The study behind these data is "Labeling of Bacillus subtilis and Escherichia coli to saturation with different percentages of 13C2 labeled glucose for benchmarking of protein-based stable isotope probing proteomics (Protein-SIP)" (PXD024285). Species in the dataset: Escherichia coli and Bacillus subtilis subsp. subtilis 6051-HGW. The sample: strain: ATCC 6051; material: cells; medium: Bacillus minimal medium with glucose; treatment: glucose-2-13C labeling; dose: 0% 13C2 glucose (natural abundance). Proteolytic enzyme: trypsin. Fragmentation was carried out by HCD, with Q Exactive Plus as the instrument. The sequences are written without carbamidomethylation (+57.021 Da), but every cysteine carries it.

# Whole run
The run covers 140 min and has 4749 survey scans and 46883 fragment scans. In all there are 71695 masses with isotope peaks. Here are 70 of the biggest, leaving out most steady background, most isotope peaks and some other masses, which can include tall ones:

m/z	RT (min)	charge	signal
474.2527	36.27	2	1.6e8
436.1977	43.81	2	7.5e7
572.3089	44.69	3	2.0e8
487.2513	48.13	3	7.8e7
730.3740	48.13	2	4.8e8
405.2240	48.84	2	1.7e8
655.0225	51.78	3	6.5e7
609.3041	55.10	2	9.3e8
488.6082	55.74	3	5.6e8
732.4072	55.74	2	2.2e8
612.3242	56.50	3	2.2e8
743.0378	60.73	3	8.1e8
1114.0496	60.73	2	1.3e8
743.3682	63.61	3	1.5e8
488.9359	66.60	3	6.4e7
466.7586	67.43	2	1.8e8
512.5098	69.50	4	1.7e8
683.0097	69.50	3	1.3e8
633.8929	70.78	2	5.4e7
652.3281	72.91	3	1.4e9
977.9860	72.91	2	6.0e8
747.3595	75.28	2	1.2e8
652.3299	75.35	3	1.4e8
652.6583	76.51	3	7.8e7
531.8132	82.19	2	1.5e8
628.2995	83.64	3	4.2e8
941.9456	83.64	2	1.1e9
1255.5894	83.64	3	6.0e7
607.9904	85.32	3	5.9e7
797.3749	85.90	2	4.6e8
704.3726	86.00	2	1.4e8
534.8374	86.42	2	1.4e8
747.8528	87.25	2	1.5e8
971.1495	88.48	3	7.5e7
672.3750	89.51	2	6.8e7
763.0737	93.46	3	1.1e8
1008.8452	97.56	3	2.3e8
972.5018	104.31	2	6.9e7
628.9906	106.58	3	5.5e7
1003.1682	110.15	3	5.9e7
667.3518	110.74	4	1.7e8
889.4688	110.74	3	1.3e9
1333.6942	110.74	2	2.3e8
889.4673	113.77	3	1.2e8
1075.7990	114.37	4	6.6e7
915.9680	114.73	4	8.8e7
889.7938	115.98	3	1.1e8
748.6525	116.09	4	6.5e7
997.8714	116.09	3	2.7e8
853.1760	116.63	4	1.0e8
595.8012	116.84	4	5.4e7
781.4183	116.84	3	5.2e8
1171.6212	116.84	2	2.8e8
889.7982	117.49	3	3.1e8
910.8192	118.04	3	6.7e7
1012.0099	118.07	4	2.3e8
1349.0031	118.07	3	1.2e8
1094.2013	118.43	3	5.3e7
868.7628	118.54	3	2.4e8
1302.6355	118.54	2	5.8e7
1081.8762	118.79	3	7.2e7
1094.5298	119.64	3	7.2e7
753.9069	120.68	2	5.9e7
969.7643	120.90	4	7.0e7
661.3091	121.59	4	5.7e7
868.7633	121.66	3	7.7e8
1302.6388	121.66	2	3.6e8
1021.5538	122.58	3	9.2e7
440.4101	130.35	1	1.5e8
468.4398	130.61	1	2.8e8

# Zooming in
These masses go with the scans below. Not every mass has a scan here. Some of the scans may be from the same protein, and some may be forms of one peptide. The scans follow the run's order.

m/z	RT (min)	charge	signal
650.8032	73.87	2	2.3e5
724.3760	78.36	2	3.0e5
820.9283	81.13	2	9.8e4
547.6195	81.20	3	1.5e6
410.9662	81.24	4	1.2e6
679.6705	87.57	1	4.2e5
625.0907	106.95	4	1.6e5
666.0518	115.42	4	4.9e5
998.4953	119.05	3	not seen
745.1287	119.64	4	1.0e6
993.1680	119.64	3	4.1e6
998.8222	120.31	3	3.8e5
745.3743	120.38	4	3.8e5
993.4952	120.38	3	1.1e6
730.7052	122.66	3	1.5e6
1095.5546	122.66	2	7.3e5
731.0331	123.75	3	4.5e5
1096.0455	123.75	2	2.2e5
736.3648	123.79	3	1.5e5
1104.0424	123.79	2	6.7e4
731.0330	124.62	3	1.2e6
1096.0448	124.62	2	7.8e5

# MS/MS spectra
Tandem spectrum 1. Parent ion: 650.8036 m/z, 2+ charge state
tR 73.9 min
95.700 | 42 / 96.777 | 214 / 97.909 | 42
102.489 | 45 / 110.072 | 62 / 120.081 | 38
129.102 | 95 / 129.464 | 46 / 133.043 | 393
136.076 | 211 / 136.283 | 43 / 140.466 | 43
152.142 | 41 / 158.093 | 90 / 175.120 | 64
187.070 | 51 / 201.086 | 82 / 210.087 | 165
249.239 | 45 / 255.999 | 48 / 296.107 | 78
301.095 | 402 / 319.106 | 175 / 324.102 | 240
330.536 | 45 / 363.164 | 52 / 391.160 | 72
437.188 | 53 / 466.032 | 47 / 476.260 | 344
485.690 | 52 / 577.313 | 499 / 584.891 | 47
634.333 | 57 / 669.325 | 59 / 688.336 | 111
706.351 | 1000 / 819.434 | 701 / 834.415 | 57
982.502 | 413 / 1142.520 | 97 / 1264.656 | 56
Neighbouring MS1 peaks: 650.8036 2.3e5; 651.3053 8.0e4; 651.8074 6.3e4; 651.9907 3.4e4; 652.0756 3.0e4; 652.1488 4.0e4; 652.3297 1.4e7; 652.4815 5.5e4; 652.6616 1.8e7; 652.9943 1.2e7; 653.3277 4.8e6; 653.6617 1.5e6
Peptide: GTCYIETPFGR
Chance of being right: 0.99
Protein: Probable flagellar assembly protein FliH (fliH, P23449)
Labelled peaks: 120.08 -> immonium F | 133.04 -> immonium C(cam) | 136.08 -> immonium Y | 158.09 -> y1-NH3 | 175.12 -> y1 | 296.11 -> CY-CO internal | 301.10 -> b3-H2O | 319.11 -> b3 | 324.10 -> CY internal | 437.19 -> CYI internal | 476.26 -> y4 | 577.31 -> y5 | 688.34 -> y6-H2O | 706.35 -> y6 | 819.43 -> y7 | 982.50 -> y8 | 1142.52 -> y9

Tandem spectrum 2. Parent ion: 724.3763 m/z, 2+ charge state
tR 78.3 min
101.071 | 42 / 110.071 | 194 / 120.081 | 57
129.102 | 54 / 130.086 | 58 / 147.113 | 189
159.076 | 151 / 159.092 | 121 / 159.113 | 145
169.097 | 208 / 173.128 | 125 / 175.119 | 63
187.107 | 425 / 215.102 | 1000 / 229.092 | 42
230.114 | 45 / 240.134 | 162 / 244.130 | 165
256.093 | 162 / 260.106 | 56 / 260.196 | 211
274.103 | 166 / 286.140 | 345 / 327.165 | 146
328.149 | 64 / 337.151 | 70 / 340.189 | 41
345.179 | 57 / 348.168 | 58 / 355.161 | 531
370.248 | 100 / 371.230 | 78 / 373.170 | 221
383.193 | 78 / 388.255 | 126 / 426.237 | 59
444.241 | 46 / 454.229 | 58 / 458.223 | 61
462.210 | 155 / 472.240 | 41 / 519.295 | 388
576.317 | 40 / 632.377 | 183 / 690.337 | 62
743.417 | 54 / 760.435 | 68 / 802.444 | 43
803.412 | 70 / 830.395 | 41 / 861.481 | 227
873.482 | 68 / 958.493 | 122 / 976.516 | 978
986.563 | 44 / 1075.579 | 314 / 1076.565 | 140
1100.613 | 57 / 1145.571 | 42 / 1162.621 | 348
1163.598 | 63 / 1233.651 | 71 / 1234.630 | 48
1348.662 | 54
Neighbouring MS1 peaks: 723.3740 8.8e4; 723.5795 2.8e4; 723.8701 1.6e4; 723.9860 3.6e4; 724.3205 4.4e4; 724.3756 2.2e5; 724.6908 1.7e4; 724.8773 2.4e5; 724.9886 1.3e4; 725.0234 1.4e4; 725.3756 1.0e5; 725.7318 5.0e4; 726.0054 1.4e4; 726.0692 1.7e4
Peptide: VDASVDTQLMQLK
Chance of being right: 0.99
Protein: Probable flagellar assembly protein FliH (fliH, P23449)
Labelled peaks: 101.07 -> immonium Q | 129.10 -> y1-H2O | 130.09 -> y1-NH3 | 147.11 -> y1 | 159.08 -> AS internal | 187.11 -> a2 | 215.10 -> b2 | 230.11 -> TQ internal | 256.09 -> DAS-H2O internal | 260.11 -> MQ internal | 260.20 -> y2 | 274.10 -> DAS internal | 286.14 -> b3 | 345.18 -> a4 | 355.16 -> b4-H2O | 371.23 -> y3-NH3 | 373.17 -> b4 | 388.26 -> y3 | 444.24 -> a5 | 454.23 -> b5-H2O | 458.22 -> DTQL internal | 472.24 -> b5 | 519.30 -> y4 | 632.38 -> y5 | 743.42 -> y6-NH3 | 760.44 -> y6 | 861.48 -> y7 | 958.49 -> y8-H2O | 976.52 -> y8 | 1075.58 -> y9 | 1162.62 -> y10 | 1233.65 -> y11 | 1348.66 -> y12

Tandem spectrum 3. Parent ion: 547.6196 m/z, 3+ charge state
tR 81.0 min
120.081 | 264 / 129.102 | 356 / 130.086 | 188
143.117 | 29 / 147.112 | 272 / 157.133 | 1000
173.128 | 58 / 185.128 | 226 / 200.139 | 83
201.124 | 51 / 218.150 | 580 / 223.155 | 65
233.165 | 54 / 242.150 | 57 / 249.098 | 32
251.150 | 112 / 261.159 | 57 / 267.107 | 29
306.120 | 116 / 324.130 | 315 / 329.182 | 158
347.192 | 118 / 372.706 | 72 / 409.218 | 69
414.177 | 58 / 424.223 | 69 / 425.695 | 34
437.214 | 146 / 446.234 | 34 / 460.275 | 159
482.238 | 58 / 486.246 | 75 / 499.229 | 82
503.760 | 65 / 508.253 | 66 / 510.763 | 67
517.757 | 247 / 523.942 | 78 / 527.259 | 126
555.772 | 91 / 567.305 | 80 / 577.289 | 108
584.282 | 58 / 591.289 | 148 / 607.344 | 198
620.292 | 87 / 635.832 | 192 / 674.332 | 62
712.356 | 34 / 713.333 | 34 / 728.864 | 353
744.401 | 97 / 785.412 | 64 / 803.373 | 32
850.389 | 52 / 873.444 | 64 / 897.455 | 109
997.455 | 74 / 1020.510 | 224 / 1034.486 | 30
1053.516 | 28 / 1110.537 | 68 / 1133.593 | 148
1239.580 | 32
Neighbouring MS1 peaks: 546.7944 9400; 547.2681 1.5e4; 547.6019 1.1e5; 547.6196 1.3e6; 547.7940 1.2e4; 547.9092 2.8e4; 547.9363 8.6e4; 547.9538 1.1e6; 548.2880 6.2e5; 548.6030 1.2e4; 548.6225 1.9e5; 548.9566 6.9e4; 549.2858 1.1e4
Peptide: ALGEHLFEHFIEAK
Chance of being right: 0.99
Protein: Glutamine synthetase (glnA, P12425)
Labelled peaks: 120.08 -> immonium F | 129.10 -> y1-H2O | 130.09 -> y1-NH3 | 147.11 -> y1 | 157.13 -> a2 | 185.13 -> b2 | 200.14 -> y2-H2O | 201.12 -> y2-NH3 | 218.15 -> y2 | 223.16 -> HL-CO internal | 233.17 -> LF-CO internal | 242.15 -> b3 | 249.10 -> EH-H2O internal | 251.15 -> HL internal | 261.16 -> LF internal | 267.11 -> EH internal | 306.12 -> GEH-H2O internal | 324.13 -> GEH internal | 329.18 -> y3-H2O | 347.19 -> y3 | 372.71 -> y6^2+ | 414.18 -> FEH internal | 437.21 -> LGEH internal | 460.28 -> y4 | 486.25 -> y12^3+ | 508.25 -> b5 | 510.76 -> y8^2+ | 517.76 -> b9^2+ | 523.94 -> y13^3+ | 527.26 -> EHLF internal | 567.31 -> y9^2+ | 591.29 -> b10^2+ | 607.34 -> y5 | 635.83 -> y10^2+ | 712.36 -> b12^2+ | 728.86 -> y12^2+ | 744.40 -> y6 | 785.41 -> y13^2+ | 873.44 -> y7 | 897.46 -> b8 | 1020.51 -> y8 | 1133.59 -> y9

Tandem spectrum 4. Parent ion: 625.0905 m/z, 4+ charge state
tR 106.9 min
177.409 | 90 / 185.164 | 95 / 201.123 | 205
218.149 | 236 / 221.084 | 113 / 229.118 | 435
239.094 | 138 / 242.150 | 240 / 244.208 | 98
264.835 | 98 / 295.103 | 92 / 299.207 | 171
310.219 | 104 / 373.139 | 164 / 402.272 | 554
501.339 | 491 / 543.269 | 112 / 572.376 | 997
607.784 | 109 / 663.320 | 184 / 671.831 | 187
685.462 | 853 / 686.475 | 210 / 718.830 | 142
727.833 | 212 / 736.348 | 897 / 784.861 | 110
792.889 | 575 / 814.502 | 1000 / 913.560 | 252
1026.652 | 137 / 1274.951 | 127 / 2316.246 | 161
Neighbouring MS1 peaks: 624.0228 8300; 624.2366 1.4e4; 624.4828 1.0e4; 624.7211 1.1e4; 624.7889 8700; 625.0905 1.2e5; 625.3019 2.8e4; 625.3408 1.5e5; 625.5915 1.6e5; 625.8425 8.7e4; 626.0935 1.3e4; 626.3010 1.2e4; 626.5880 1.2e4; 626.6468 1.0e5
Peptide: KAVEDKLEDANEEIVELAVALAK
Chance of being right: 0.99
Protein: Probable flagellar assembly protein FliH (fliH, P23449)
Labelled peaks: 201.12 -> y2-NH3 | 218.15 -> y2 | 229.12 -> VE internal | 242.15 -> AVA internal | 299.21 -> b3 | 402.27 -> y4 | 501.34 -> y5 | 543.27 -> b5 | 572.38 -> y6 | 663.32 -> b12-NH3^2+ | 671.83 -> b12^2+ | 685.46 -> y7 | 727.83 -> b13-NH3^2+ | 736.35 -> b13^2+ | 792.89 -> b14^2+ | 814.50 -> y8 | 913.56 -> y9 | 1026.65 -> y10

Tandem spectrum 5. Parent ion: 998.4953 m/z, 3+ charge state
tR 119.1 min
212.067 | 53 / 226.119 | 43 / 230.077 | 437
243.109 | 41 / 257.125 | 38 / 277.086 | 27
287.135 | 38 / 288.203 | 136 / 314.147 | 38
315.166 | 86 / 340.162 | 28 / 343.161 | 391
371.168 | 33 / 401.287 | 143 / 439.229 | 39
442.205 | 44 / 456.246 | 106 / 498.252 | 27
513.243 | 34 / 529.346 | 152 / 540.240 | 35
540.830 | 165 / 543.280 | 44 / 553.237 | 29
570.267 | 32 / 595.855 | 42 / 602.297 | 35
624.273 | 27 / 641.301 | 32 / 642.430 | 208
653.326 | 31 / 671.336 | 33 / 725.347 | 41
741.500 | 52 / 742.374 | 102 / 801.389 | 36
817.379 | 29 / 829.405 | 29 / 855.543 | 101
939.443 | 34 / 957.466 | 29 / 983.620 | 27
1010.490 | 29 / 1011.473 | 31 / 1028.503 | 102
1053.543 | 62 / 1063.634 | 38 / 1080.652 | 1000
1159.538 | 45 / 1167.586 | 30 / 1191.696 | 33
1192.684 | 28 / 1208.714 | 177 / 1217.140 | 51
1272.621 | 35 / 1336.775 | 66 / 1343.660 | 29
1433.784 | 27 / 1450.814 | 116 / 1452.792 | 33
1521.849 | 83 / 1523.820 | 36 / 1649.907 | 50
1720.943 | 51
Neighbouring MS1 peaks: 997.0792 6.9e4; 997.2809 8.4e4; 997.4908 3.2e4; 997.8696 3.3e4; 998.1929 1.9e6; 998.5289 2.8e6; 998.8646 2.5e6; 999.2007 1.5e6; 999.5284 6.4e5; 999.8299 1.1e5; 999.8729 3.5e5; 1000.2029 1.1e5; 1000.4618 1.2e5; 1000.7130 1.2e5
Peptide: M(+15.99)ENGIVDLPATLAEALEEFKSNEVMVK
Chance of being right: 0.60
Protein: Glutamine synthetase (glnA, P12425), if the peptide is right
Labelled peaks: 277.09 -> b2 | 1053.54 -> y19^2+ | 1167.59 -> y21^2+ | 1217.14 -> y22^2+

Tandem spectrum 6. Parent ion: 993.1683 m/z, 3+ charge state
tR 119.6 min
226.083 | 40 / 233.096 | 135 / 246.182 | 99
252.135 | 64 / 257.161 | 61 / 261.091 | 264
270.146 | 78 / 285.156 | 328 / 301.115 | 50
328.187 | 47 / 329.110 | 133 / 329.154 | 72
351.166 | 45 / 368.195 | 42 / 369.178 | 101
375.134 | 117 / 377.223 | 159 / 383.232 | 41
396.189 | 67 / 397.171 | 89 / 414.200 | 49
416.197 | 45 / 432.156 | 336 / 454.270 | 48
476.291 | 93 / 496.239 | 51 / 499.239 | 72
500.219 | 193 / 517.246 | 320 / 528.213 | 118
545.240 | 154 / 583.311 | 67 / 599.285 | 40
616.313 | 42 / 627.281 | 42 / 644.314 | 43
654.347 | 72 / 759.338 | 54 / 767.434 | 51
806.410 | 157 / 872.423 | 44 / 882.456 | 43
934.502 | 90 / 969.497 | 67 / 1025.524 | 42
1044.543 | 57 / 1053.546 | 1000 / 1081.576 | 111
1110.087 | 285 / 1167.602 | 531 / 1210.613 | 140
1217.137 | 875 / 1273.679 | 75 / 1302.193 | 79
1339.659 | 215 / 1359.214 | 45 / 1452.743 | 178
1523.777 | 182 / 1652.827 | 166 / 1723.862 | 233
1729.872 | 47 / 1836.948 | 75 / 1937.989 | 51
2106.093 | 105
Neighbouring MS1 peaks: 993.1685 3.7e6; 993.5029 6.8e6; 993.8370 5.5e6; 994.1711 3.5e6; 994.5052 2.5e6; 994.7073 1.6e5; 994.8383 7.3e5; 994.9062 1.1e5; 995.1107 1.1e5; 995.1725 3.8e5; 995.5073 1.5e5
Peptide: MENGIVDLPATLAEALEEFKSNEVMVK
Chance of being right: 0.99
Protein: Glutamine synthetase (glnA, P12425)
Labelled peaks: 233.10 -> a2 | 246.18 -> y2 | 252.14 -> PAT-H2O internal | 261.09 -> b2 | 270.15 -> PAT internal | 285.16 -> NGI internal | 301.12 -> ENG internal | 328.19 -> IVD internal | 375.13 -> b3 | 377.22 -> y3 | 383.23 -> LPAT internal | 414.20 -> ENGI internal | 432.16 -> b4 | 454.27 -> PATLA internal | 476.29 -> y4 | 517.25 -> a5 | 528.21 -> b5-NH3 | 545.24 -> b5 | 583.31 -> PATLAE internal | 616.31 -> a6 | 627.28 -> b6-NH3 | 644.31 -> b6 | 759.34 -> b7 | 806.41 -> y7 | 872.42 -> b8 | 934.50 -> y8 | 969.50 -> y17^2+ | 1044.54 -> y19-H2O^2+ | 1053.55 -> y19^2+ | 1081.58 -> y9 | 1110.09 -> y20^2+ | 1167.60 -> y21^2+ | 1210.61 -> y10 | 1217.14 -> y22^2+ | 1273.68 -> y23^2+ | 1302.19 -> y24^2+ | 1339.66 -> y11 | 1359.21 -> y25^2+ | 1452.74 -> y12 | 1523.78 -> y13 | 1652.83 -> y14 | 1723.86 -> y15 | 1836.95 -> y16 | 1937.99 -> y17 | 2106.09 -> y19

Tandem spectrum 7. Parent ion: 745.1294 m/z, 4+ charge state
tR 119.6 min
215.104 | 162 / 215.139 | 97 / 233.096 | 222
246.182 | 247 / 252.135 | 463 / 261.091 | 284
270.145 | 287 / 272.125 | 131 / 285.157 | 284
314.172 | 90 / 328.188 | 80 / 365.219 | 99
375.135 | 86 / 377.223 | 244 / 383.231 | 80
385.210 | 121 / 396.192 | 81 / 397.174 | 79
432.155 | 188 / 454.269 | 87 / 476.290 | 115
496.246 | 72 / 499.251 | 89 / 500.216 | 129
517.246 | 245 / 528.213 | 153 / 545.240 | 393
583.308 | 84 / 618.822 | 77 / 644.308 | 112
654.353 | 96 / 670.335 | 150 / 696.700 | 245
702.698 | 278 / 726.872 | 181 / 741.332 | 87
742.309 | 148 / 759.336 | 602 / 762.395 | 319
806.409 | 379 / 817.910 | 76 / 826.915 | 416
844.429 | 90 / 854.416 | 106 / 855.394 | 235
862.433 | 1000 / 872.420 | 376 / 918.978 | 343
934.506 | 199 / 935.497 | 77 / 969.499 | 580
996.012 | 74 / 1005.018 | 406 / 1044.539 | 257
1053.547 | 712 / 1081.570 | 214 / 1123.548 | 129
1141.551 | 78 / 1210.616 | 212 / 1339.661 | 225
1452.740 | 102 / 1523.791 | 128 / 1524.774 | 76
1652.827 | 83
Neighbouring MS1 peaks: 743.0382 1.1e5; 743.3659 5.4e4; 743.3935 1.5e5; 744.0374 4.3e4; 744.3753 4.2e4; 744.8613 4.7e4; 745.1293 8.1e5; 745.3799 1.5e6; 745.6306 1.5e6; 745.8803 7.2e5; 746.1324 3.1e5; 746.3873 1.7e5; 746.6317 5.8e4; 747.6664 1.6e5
The same neutral mass as scan 6, at another charge and at about the same time. Recurring here: that scan's y9, y10, y11, y12, y13, y14, y17^2+ and y19^2+.
Peptide: MENGIVDLPATLAEALEEFKSNEVMVK
Chance of being right: 0.99
Protein: Glutamine synthetase (glnA, P12425)
Labelled peaks: 215.10 -> VD internal | 215.14 -> TL internal | 233.10 -> a2 | 246.18 -> y2 | 252.14 -> PAT-H2O internal | 261.09 -> b2 | 270.15 -> PAT internal | 272.13 -> AEA internal | 285.16 -> NGI internal | 314.17 -> LAE internal | 328.19 -> IVD internal | 375.14 -> b3 | 377.22 -> y3 | 383.23 -> LPAT internal | 385.21 -> GIVD internal | 432.16 -> b4 | 454.27 -> PATLA internal | 476.29 -> y4 | 517.25 -> a5 | 528.21 -> b5-NH3 | 545.24 -> b5 | 583.31 -> PATLAE internal | 644.31 -> b6 | 670.34 -> y11^2+ | 702.70 -> y19^3+ | 726.87 -> y12^2+ | 741.33 -> b7-H2O | 742.31 -> b7-NH3 | 759.34 -> b7 | 762.40 -> y13^2+ | 806.41 -> y7 | 817.91 -> y14-H2O^2+ | 826.92 -> y14^2+ | 844.43 -> a8 | 854.42 -> b8-H2O | 855.39 -> b8-NH3 | 862.43 -> y15^2+ | 872.42 -> b8 | 918.98 -> y16^2+ | 934.51 -> y8 | 969.50 -> y17^2+ | 996.01 -> y18-H2O^2+ | 1005.02 -> y18^2+ | 1044.54 -> y19-H2O^2+ | 1053.55 -> y19^2+ | 1081.57 -> y9 | 1123.55 -> b11-H2O | 1141.55 -> b11 | 1210.62 -> y10 | 1339.66 -> y11 | 1452.74 -> y12 | 1523.79 -> y13 | 1652.83 -> y14

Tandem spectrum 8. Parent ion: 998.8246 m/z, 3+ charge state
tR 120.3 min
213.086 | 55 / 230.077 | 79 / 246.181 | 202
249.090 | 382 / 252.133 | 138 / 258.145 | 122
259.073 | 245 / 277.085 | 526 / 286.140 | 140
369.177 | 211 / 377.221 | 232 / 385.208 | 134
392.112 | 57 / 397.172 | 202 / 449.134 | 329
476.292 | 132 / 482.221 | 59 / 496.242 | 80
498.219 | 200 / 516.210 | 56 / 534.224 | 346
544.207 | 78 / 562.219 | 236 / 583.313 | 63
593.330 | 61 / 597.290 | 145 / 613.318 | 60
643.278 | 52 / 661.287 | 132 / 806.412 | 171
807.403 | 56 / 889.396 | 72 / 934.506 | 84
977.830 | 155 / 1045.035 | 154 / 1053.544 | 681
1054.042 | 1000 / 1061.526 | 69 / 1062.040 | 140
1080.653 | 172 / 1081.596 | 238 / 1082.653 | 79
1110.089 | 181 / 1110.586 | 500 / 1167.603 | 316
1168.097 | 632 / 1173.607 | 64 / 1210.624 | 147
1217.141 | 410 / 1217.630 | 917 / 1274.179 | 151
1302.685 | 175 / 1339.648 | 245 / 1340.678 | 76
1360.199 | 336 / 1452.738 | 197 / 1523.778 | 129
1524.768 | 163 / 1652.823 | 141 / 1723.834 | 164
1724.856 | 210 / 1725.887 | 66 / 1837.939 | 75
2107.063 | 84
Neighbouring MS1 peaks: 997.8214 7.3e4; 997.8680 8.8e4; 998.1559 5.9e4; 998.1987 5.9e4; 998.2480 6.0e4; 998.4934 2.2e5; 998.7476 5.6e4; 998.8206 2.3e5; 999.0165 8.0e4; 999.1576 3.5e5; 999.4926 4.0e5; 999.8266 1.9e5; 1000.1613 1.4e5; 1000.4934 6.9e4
Against scan 7, this peptide measures about 16.96 Da heavier. Shared peaks include scan 7's y7, y8, y10, y11, y12, y13, y14 and y19^2+. Moved by the same mass: that scan's b6 to 661.29, b8 to 889.40.
Peptide: M(+15.99)EN(+0.98)GIVDLPATLAEALEEFKSNEVMVK
Chance of being right: 0.98
Protein: Glutamine synthetase (glnA, P12425)
Labelled peaks: 213.09 -> b2-CH4SO | 246.18 -> y2 | 249.09 -> a2 | 259.07 -> b2-H2O | 277.09 -> b2 | 286.14 -> N(+0.98)GI internal | 377.22 -> y3 | 385.21 -> N(+0.98)GIV internal | 392.11 -> b3 | 449.13 -> b4 | 476.29 -> y4 | 498.22 -> b5-CH4SO | 534.22 -> a5 | 544.21 -> b5-H2O | 562.22 -> b5 | 583.31 -> PATLAE internal | 597.29 -> y10-NH3^2+ | 643.28 -> b6-H2O | 661.29 -> b6 | 806.41 -> y7 | 889.40 -> b8 | 934.51 -> y8 | 1045.04 -> y19-NH3^2+ | 1053.54 -> y19^2+ | 1054.04 -> y19^2+ M+1 | 1110.09 -> y20^2+ | 1167.60 -> y21^2+ | 1168.10 -> y21^2+ M+1 | 1210.62 -> y10 | 1217.14 -> y22^2+ | 1339.65 -> y11 | 1452.74 -> y12 | 1523.78 -> y13 | 1652.82 -> y14

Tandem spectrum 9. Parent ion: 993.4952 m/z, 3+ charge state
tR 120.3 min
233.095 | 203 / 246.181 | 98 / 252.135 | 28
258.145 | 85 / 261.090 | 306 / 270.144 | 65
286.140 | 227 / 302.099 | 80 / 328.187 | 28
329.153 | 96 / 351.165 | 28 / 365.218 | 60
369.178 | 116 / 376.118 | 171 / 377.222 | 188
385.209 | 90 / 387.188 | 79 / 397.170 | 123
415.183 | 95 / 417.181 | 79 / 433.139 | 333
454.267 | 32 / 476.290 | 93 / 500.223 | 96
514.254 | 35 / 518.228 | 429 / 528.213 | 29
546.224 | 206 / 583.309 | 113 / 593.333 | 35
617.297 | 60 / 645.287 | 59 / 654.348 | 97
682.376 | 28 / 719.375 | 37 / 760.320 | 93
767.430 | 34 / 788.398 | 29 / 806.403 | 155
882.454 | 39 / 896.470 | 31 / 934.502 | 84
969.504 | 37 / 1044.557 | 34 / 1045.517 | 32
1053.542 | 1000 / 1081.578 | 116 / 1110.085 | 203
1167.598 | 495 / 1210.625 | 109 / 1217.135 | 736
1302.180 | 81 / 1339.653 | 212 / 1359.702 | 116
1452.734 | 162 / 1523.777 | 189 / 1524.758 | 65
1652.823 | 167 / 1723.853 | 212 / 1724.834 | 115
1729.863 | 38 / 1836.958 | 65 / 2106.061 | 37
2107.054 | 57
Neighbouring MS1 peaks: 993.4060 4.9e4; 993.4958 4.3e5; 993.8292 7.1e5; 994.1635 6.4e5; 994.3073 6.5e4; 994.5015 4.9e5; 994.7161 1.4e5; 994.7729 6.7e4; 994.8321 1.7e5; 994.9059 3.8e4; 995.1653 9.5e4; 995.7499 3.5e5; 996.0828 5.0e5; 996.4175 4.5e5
Relative to scan 7, this peptide measures about 0.98 Da heavier. The peaks in common include scan 7's y9, y10, y11, y12, y13, y14, y17^2+ and y19^2+. Shifted by that mass: that scan's b3 to 376.12, b4 to 433.14, b5 to 546.22, b6 to 645.29, b7 to 760.32.
Peptide: MEN(+0.98)GIVDLPATLAEALEEFKSNEVMVK
Chance of being right: 0.99
Protein: Glutamine synthetase (glnA, P12425)
Labelled peaks: 233.10 -> a2 | 246.18 -> y2 | 252.14 -> PAT-H2O internal | 261.09 -> b2 | 270.14 -> PAT internal | 286.14 -> N(+0.98)GI internal | 302.10 -> EN(+0.98)G internal | 328.19 -> IVD internal | 376.12 -> b3 | 377.22 -> y3 | 385.21 -> N(+0.98)GIV internal | 415.18 -> EN(+0.98)GI internal | 433.14 -> b4 | 454.27 -> PATLA internal | 476.29 -> y4 | 518.23 -> a5 | 528.21 -> b5-H2O | 546.22 -> b5 | 583.31 -> PATLAE internal | 617.30 -> a6 | 645.29 -> b6 | 719.38 -> y6 | 760.32 -> b7 | 788.40 -> y7-H2O | 806.40 -> y7 | 934.50 -> y8 | 969.50 -> y17^2+ | 1053.54 -> y19^2+ | 1081.58 -> y9 | 1110.09 -> y20^2+ | 1167.60 -> y21^2+ | 1210.63 -> y10 | 1217.14 -> y22^2+ | 1302.18 -> y24^2+ | 1339.65 -> y11 | 1359.70 -> y25^2+ | 1452.73 -> y12 | 1523.78 -> y13 | 1652.82 -> y14 | 1723.85 -> y15 | 1836.96 -> y16 | 2106.06 -> y19 | 2107.05 -> y19 M+1

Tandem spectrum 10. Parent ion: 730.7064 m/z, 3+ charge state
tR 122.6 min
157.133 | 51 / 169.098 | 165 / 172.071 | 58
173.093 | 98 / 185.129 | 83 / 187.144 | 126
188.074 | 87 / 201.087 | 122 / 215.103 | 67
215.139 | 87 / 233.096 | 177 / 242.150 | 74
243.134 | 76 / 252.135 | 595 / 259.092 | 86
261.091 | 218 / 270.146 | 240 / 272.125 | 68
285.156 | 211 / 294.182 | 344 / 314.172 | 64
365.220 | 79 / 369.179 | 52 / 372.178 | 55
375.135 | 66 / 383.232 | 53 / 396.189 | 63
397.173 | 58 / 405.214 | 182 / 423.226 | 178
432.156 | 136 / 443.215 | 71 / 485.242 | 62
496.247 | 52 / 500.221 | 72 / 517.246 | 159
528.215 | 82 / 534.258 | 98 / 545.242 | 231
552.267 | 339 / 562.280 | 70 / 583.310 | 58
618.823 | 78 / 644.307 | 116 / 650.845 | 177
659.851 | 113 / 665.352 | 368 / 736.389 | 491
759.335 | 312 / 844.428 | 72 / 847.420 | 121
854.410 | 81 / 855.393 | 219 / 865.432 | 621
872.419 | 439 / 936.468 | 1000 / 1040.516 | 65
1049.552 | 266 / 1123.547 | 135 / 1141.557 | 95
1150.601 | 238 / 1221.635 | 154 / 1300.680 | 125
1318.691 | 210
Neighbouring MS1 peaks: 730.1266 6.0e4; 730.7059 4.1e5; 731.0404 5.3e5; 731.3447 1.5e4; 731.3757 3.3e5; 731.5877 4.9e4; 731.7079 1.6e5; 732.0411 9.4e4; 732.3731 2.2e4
Compared with scan 6, this peptide measures about 787.39 Da lighter. Recurring here: scan 6's b2, b3, b4, b5, b6, b7 and b8. Shifted by that mass: scan 6's y10 to 423.23 (y3 here), y11 to 552.27 (y4 here), y12 to 665.35 (y5 here), y13 to 736.39 (y6 here), y14 to 865.43 (y7 here).
Peptide: MENGIVDLPATLAEALEEFK
Chance of being right: 0.99
Protein: Glutamine synthetase (glnA, P12425)
Labelled peaks: 157.13 -> LA-CO internal | 169.10 -> PA internal | 172.07 -> NG internal | 173.09 -> AT internal | 185.13 -> LA internal | 187.14 -> TL-CO internal | 201.09 -> AE internal | 215.10 -> VD internal | 215.14 -> TL internal | 233.10 -> a2 | 243.13 -> LE internal | 252.14 -> PAT-H2O internal | 259.09 -> EE internal | 261.09 -> b2 | 270.15 -> PAT internal | 272.13 -> AEA internal | 285.16 -> NGI internal | 294.18 -> y2 | 314.17 -> LAE internal | 372.18 -> LEE internal | 375.14 -> b3 | 383.23 -> LPAT internal | 405.21 -> y3-H2O | 423.23 -> y3 | 432.16 -> b4 | 443.22 -> EALE internal | 517.25 -> a5 | 528.22 -> b5-NH3 | 534.26 -> y4-H2O | 545.24 -> b5 | 552.27 -> y4 | 583.31 -> PATLAE internal | 644.31 -> b6 | 650.85 -> y12-H2O^2+ | 659.85 -> y12^2+ | 665.35 -> y5 | 736.39 -> y6 | 759.34 -> b7 | 844.43 -> a8 | 847.42 -> y7-H2O | 854.41 -> b8-H2O | 855.39 -> b8-NH3 | 865.43 -> y7 | 872.42 -> b8 | 936.47 -> y8 | 1040.52 -> b10 | 1049.55 -> y9 | 1123.55 -> b11-H2O | 1141.56 -> b11 | 1150.60 -> y10 | 1221.64 -> y11 | 1300.68 -> y12-H2O | 1318.69 -> y12

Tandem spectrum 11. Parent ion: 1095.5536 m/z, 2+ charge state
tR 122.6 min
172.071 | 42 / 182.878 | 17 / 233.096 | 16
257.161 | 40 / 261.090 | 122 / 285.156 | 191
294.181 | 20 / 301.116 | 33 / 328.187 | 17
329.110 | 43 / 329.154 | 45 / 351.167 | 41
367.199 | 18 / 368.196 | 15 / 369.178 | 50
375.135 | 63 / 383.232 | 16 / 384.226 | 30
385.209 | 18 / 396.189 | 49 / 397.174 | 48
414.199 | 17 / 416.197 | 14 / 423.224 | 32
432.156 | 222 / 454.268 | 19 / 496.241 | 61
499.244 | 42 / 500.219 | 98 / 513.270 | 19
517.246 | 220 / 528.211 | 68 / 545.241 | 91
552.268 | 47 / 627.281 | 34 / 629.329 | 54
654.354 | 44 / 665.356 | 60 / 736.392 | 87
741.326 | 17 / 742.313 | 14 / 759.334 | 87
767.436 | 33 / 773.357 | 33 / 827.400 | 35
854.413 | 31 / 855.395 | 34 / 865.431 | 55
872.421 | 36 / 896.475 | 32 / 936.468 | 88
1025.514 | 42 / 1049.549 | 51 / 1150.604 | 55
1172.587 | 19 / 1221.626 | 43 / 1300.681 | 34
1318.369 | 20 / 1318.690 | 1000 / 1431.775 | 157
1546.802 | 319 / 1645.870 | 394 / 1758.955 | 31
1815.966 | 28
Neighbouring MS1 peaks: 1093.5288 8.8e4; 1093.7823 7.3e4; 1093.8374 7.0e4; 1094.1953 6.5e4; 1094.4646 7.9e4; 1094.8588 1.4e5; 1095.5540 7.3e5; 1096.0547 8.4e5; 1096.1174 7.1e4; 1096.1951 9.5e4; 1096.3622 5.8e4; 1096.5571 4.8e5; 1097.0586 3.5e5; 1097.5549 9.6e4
The same neutral mass as scan 10, at another charge and at about the same time. Recurring here: scan 10's y4, y5, y6, y7, y8, y9, y10 and y12.
Peptide: MENGIVDLPATLAEALEEFK
Chance of being right: 0.99
Protein: Glutamine synthetase (glnA, P12425)
Labelled peaks: 172.07 -> NG internal | 233.10 -> a2 | 261.09 -> b2 | 285.16 -> NGI internal | 294.18 -> y2 | 301.12 -> ENG internal | 328.19 -> IVD internal | 375.14 -> b3 | 383.23 -> LPAT internal | 384.23 -> NGIV internal | 385.21 -> GIVD internal | 414.20 -> ENGI internal | 423.22 -> y3 | 432.16 -> b4 | 454.27 -> PATLA internal | 517.25 -> a5 | 528.21 -> b5-NH3 | 545.24 -> b5 | 552.27 -> y4 | 627.28 -> b6-NH3 | 665.36 -> y5 | 736.39 -> y6 | 741.33 -> b7-H2O | 742.31 -> b7-NH3 | 759.33 -> b7 | 854.41 -> b8-H2O | 855.40 -> b8-NH3 | 865.43 -> y7 | 872.42 -> b8 | 936.47 -> y8 | 1049.55 -> y9 | 1150.60 -> y10 | 1300.68 -> y12-H2O | 1318.69 -> y12 | 1431.78 -> y13 | 1546.80 -> y14 | 1645.87 -> y15 | 1758.96 -> y16 | 1815.97 -> y17

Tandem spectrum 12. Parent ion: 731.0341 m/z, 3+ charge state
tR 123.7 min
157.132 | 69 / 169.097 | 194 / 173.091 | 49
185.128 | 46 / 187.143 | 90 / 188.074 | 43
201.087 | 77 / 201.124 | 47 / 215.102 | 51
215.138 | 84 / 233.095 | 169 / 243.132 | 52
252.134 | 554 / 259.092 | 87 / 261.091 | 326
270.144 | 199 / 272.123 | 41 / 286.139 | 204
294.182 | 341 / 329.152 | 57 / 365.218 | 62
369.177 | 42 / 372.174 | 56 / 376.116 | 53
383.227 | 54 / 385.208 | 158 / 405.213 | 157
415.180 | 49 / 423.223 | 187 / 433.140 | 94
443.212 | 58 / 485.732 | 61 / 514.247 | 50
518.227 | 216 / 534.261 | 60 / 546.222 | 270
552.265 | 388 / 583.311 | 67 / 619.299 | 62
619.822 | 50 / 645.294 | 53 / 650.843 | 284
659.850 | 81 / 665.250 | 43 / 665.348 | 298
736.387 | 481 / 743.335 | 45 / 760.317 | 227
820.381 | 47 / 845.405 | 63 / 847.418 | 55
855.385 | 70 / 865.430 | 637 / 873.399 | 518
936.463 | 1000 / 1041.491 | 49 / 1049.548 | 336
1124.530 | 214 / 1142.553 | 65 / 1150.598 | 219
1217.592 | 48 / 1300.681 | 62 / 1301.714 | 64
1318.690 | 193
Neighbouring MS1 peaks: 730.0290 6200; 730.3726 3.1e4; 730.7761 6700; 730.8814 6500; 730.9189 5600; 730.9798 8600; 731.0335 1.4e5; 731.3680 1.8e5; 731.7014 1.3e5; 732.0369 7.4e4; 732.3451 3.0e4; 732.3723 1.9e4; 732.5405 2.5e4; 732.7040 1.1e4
Against scan 10, the neutral mass is about 0.98 Da heavier. The peaks in common include scan 10's y5, y6, y7, y8, y9, y10, y12 and y12^2+. Moved by the same mass: that scan's b3 to 376.12, b4 to 433.14, b5 to 546.22, b6 to 645.29, b7 to 760.32.
Peptide: MEN(+0.98)GIVDLPATLAEALEEFK
Chance of being right: 0.99
Protein: Glutamine synthetase (glnA, P12425)
Labelled peaks: 157.13 -> LA-CO internal | 169.10 -> PA internal | 173.09 -> AT internal | 185.13 -> LA internal | 187.14 -> TL-CO internal | 201.09 -> AE internal | 215.10 -> VD internal | 215.14 -> TL internal | 233.10 -> a2 | 243.13 -> LE internal | 252.13 -> PAT-H2O internal | 259.09 -> EE internal | 261.09 -> b2 | 270.14 -> PAT internal | 272.12 -> AEA internal | 286.14 -> N(+0.98)GI internal | 294.18 -> y2 | 372.17 -> LEE internal | 376.12 -> b3 | 383.23 -> LPAT internal | 385.21 -> N(+0.98)GIV internal | 405.21 -> y3-H2O | 415.18 -> EN(+0.98)GI internal | 423.22 -> y3 | 433.14 -> b4 | 443.21 -> EALE internal | 518.23 -> a5 | 534.26 -> y4-H2O | 546.22 -> b5 | 552.27 -> y4 | 583.31 -> PATLAE internal | 645.29 -> b6 | 650.84 -> y12-H2O^2+ | 659.85 -> y12^2+ | 665.35 -> y5 | 736.39 -> y6 | 760.32 -> b7 | 845.41 -> a8 | 847.42 -> y7-H2O | 855.39 -> b8-H2O | 865.43 -> y7 | 873.40 -> b8 | 936.46 -> y8 | 1041.49 -> b10 | 1049.55 -> y9 | 1124.53 -> b11-H2O | 1142.55 -> b11 | 1150.60 -> y10 | 1300.68 -> y12-H2O | 1318.69 -> y12

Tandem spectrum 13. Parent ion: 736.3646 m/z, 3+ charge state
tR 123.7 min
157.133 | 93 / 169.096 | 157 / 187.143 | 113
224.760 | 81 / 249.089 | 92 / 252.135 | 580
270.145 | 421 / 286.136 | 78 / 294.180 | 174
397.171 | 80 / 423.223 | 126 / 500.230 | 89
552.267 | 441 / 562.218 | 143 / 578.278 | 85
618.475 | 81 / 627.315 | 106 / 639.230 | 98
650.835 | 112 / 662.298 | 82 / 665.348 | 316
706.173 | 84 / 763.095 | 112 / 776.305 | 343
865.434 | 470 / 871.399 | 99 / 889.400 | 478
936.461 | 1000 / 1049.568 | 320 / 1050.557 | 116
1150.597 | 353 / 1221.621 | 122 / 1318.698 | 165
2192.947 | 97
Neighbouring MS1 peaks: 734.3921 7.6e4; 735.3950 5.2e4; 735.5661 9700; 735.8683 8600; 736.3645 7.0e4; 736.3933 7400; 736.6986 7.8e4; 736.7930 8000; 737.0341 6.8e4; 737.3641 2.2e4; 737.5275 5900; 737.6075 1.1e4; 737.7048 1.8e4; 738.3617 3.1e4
Against scan 12, the neutral mass is about 15.99 Da heavier. Shared peaks include that scan's y3, y4, y5, y7, y8, y9, y10 and y12. Shifted by that mass: that scan's b5 to 562.22, b7 to 776.31, b8 to 889.40.
Peptide: M(+15.99)EN(+0.98)GIVDLPATLAEALEEFK
Chance of being right: 0.95
Protein: Glutamine synthetase (glnA, P12425)
Labelled peaks: 169.10 -> PA internal | 249.09 -> a2 | 252.14 -> PAT-H2O internal | 270.15 -> PAT internal | 294.18 -> y2 | 423.22 -> y3 | 552.27 -> y4 | 562.22 -> b5 | 650.84 -> y12-H2O^2+ | 665.35 -> y5 | 776.31 -> b7 | 865.43 -> y7 | 871.40 -> b8-H2O | 889.40 -> b8 | 936.46 -> y8 | 1049.57 -> y9 | 1150.60 -> y10 | 1221.62 -> y11 | 1318.70 -> y12

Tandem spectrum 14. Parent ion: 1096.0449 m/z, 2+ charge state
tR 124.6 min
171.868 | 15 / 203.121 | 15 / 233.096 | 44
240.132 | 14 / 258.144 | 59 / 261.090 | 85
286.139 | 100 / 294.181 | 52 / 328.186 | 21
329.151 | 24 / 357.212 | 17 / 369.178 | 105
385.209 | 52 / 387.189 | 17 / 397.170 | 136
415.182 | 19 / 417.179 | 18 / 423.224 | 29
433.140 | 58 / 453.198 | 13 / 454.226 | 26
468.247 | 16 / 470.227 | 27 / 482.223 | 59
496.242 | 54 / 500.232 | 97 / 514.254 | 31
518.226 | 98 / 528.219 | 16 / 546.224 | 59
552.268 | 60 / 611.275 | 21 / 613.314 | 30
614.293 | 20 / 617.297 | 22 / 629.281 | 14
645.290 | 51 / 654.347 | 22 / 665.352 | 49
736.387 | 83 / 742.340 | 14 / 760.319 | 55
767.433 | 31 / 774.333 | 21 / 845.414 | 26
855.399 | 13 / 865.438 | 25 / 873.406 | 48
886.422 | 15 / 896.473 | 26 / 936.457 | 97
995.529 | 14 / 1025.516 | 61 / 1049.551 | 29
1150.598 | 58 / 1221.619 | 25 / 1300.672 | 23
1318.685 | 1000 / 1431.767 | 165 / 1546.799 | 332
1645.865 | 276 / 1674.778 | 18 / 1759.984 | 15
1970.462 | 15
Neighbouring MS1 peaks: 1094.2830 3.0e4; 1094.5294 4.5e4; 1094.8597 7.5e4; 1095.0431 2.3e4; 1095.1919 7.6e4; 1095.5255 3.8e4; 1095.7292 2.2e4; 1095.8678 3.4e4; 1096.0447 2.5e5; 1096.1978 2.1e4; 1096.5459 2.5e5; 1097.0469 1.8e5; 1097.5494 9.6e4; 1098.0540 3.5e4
Same neutral mass as scan 12, in a different charge state. Recurring here: scan 12's y4, y5, y6, y7, y8, y9, y10 and y12.
Peptide: MEN(+0.98)GIVDLPATLAEALEEFK
Chance of being right: 0.98
Protein: Glutamine synthetase (glnA, P12425)
Labelled peaks: 233.10 -> a2 | 261.09 -> b2 | 286.14 -> N(+0.98)GI internal | 294.18 -> y2 | 328.19 -> IVD internal | 357.21 -> ATLA internal | 385.21 -> N(+0.98)GIV internal | 415.18 -> EN(+0.98)GI internal | 423.22 -> y3 | 433.14 -> b4 | 518.23 -> a5 | 528.22 -> b5-H2O | 546.22 -> b5 | 552.27 -> y4 | 617.30 -> a6 | 645.29 -> b6 | 665.35 -> y5 | 736.39 -> y6 | 760.32 -> b7 | 855.40 -> b8-H2O | 865.44 -> y7 | 873.41 -> b8 | 936.46 -> y8 | 1049.55 -> y9 | 1150.60 -> y10 | 1221.62 -> y11 | 1300.67 -> y12-H2O | 1318.69 -> y12 | 1431.77 -> y13 | 1546.80 -> y14 | 1645.87 -> y15

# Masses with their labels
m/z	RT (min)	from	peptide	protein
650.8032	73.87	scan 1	GTCYIETPFGR	fliH
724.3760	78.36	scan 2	VDASVDTQLMQLK	fliH
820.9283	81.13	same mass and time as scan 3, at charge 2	ALGEHLFEHFIEAK	glnA
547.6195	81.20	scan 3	ALGEHLFEHFIEAK	glnA
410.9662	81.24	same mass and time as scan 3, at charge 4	ALGEHLFEHFIEAK	glnA
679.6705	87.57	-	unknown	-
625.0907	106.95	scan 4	KAVEDKLEDANEEIVELAVALAK	fliH
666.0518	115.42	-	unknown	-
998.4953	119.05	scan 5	M(+15.99)ENGIVDLPATLAEALEEFKSNEVMVK (uncertain)	glnA, if the peptide is right
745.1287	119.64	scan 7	MENGIVDLPATLAEALEEFKSNEVMVK	glnA
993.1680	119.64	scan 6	MENGIVDLPATLAEALEEFKSNEVMVK	glnA
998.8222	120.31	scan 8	M(+15.99)EN(+0.98)GIVDLPATLAEALEEFKSNEVMVK	glnA
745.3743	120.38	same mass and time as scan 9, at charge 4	MEN(+0.98)GIVDLPATLAEALEEFKSNEVMVK	glnA
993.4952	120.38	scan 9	MEN(+0.98)GIVDLPATLAEALEEFKSNEVMVK	glnA
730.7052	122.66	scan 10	MENGIVDLPATLAEALEEFK	glnA
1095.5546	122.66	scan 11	MENGIVDLPATLAEALEEFK	glnA
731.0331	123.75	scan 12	MEN(+0.98)GIVDLPATLAEALEEFK	glnA
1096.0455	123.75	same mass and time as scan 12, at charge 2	MEN(+0.98)GIVDLPATLAEALEEFK	glnA
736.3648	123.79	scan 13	M(+15.99)EN(+0.98)GIVDLPATLAEALEEFK	glnA
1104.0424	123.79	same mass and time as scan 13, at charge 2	M(+15.99)EN(+0.98)GIVDLPATLAEALEEFK	glnA
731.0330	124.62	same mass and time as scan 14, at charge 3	MEN(+0.98)GIVDLPATLAEALEEFK	glnA
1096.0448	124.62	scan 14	MEN(+0.98)GIVDLPATLAEALEEFK	glnA

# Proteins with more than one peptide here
- Scans 1, 2 and 4: 3 peptides of Probable flagellar assembly protein FliH (fliH, P23449). These scans cover residues 80-102 and 172-195 of its 208 residues.
- Scans 3, 6, 7, 8, 9, 10, 11, 12, 13 and 14: 3 peptides of Glutamine synthetase (glnA, P12425). These scans cover residues 381-421 of its 444 residues. Scan 5 may belong here too.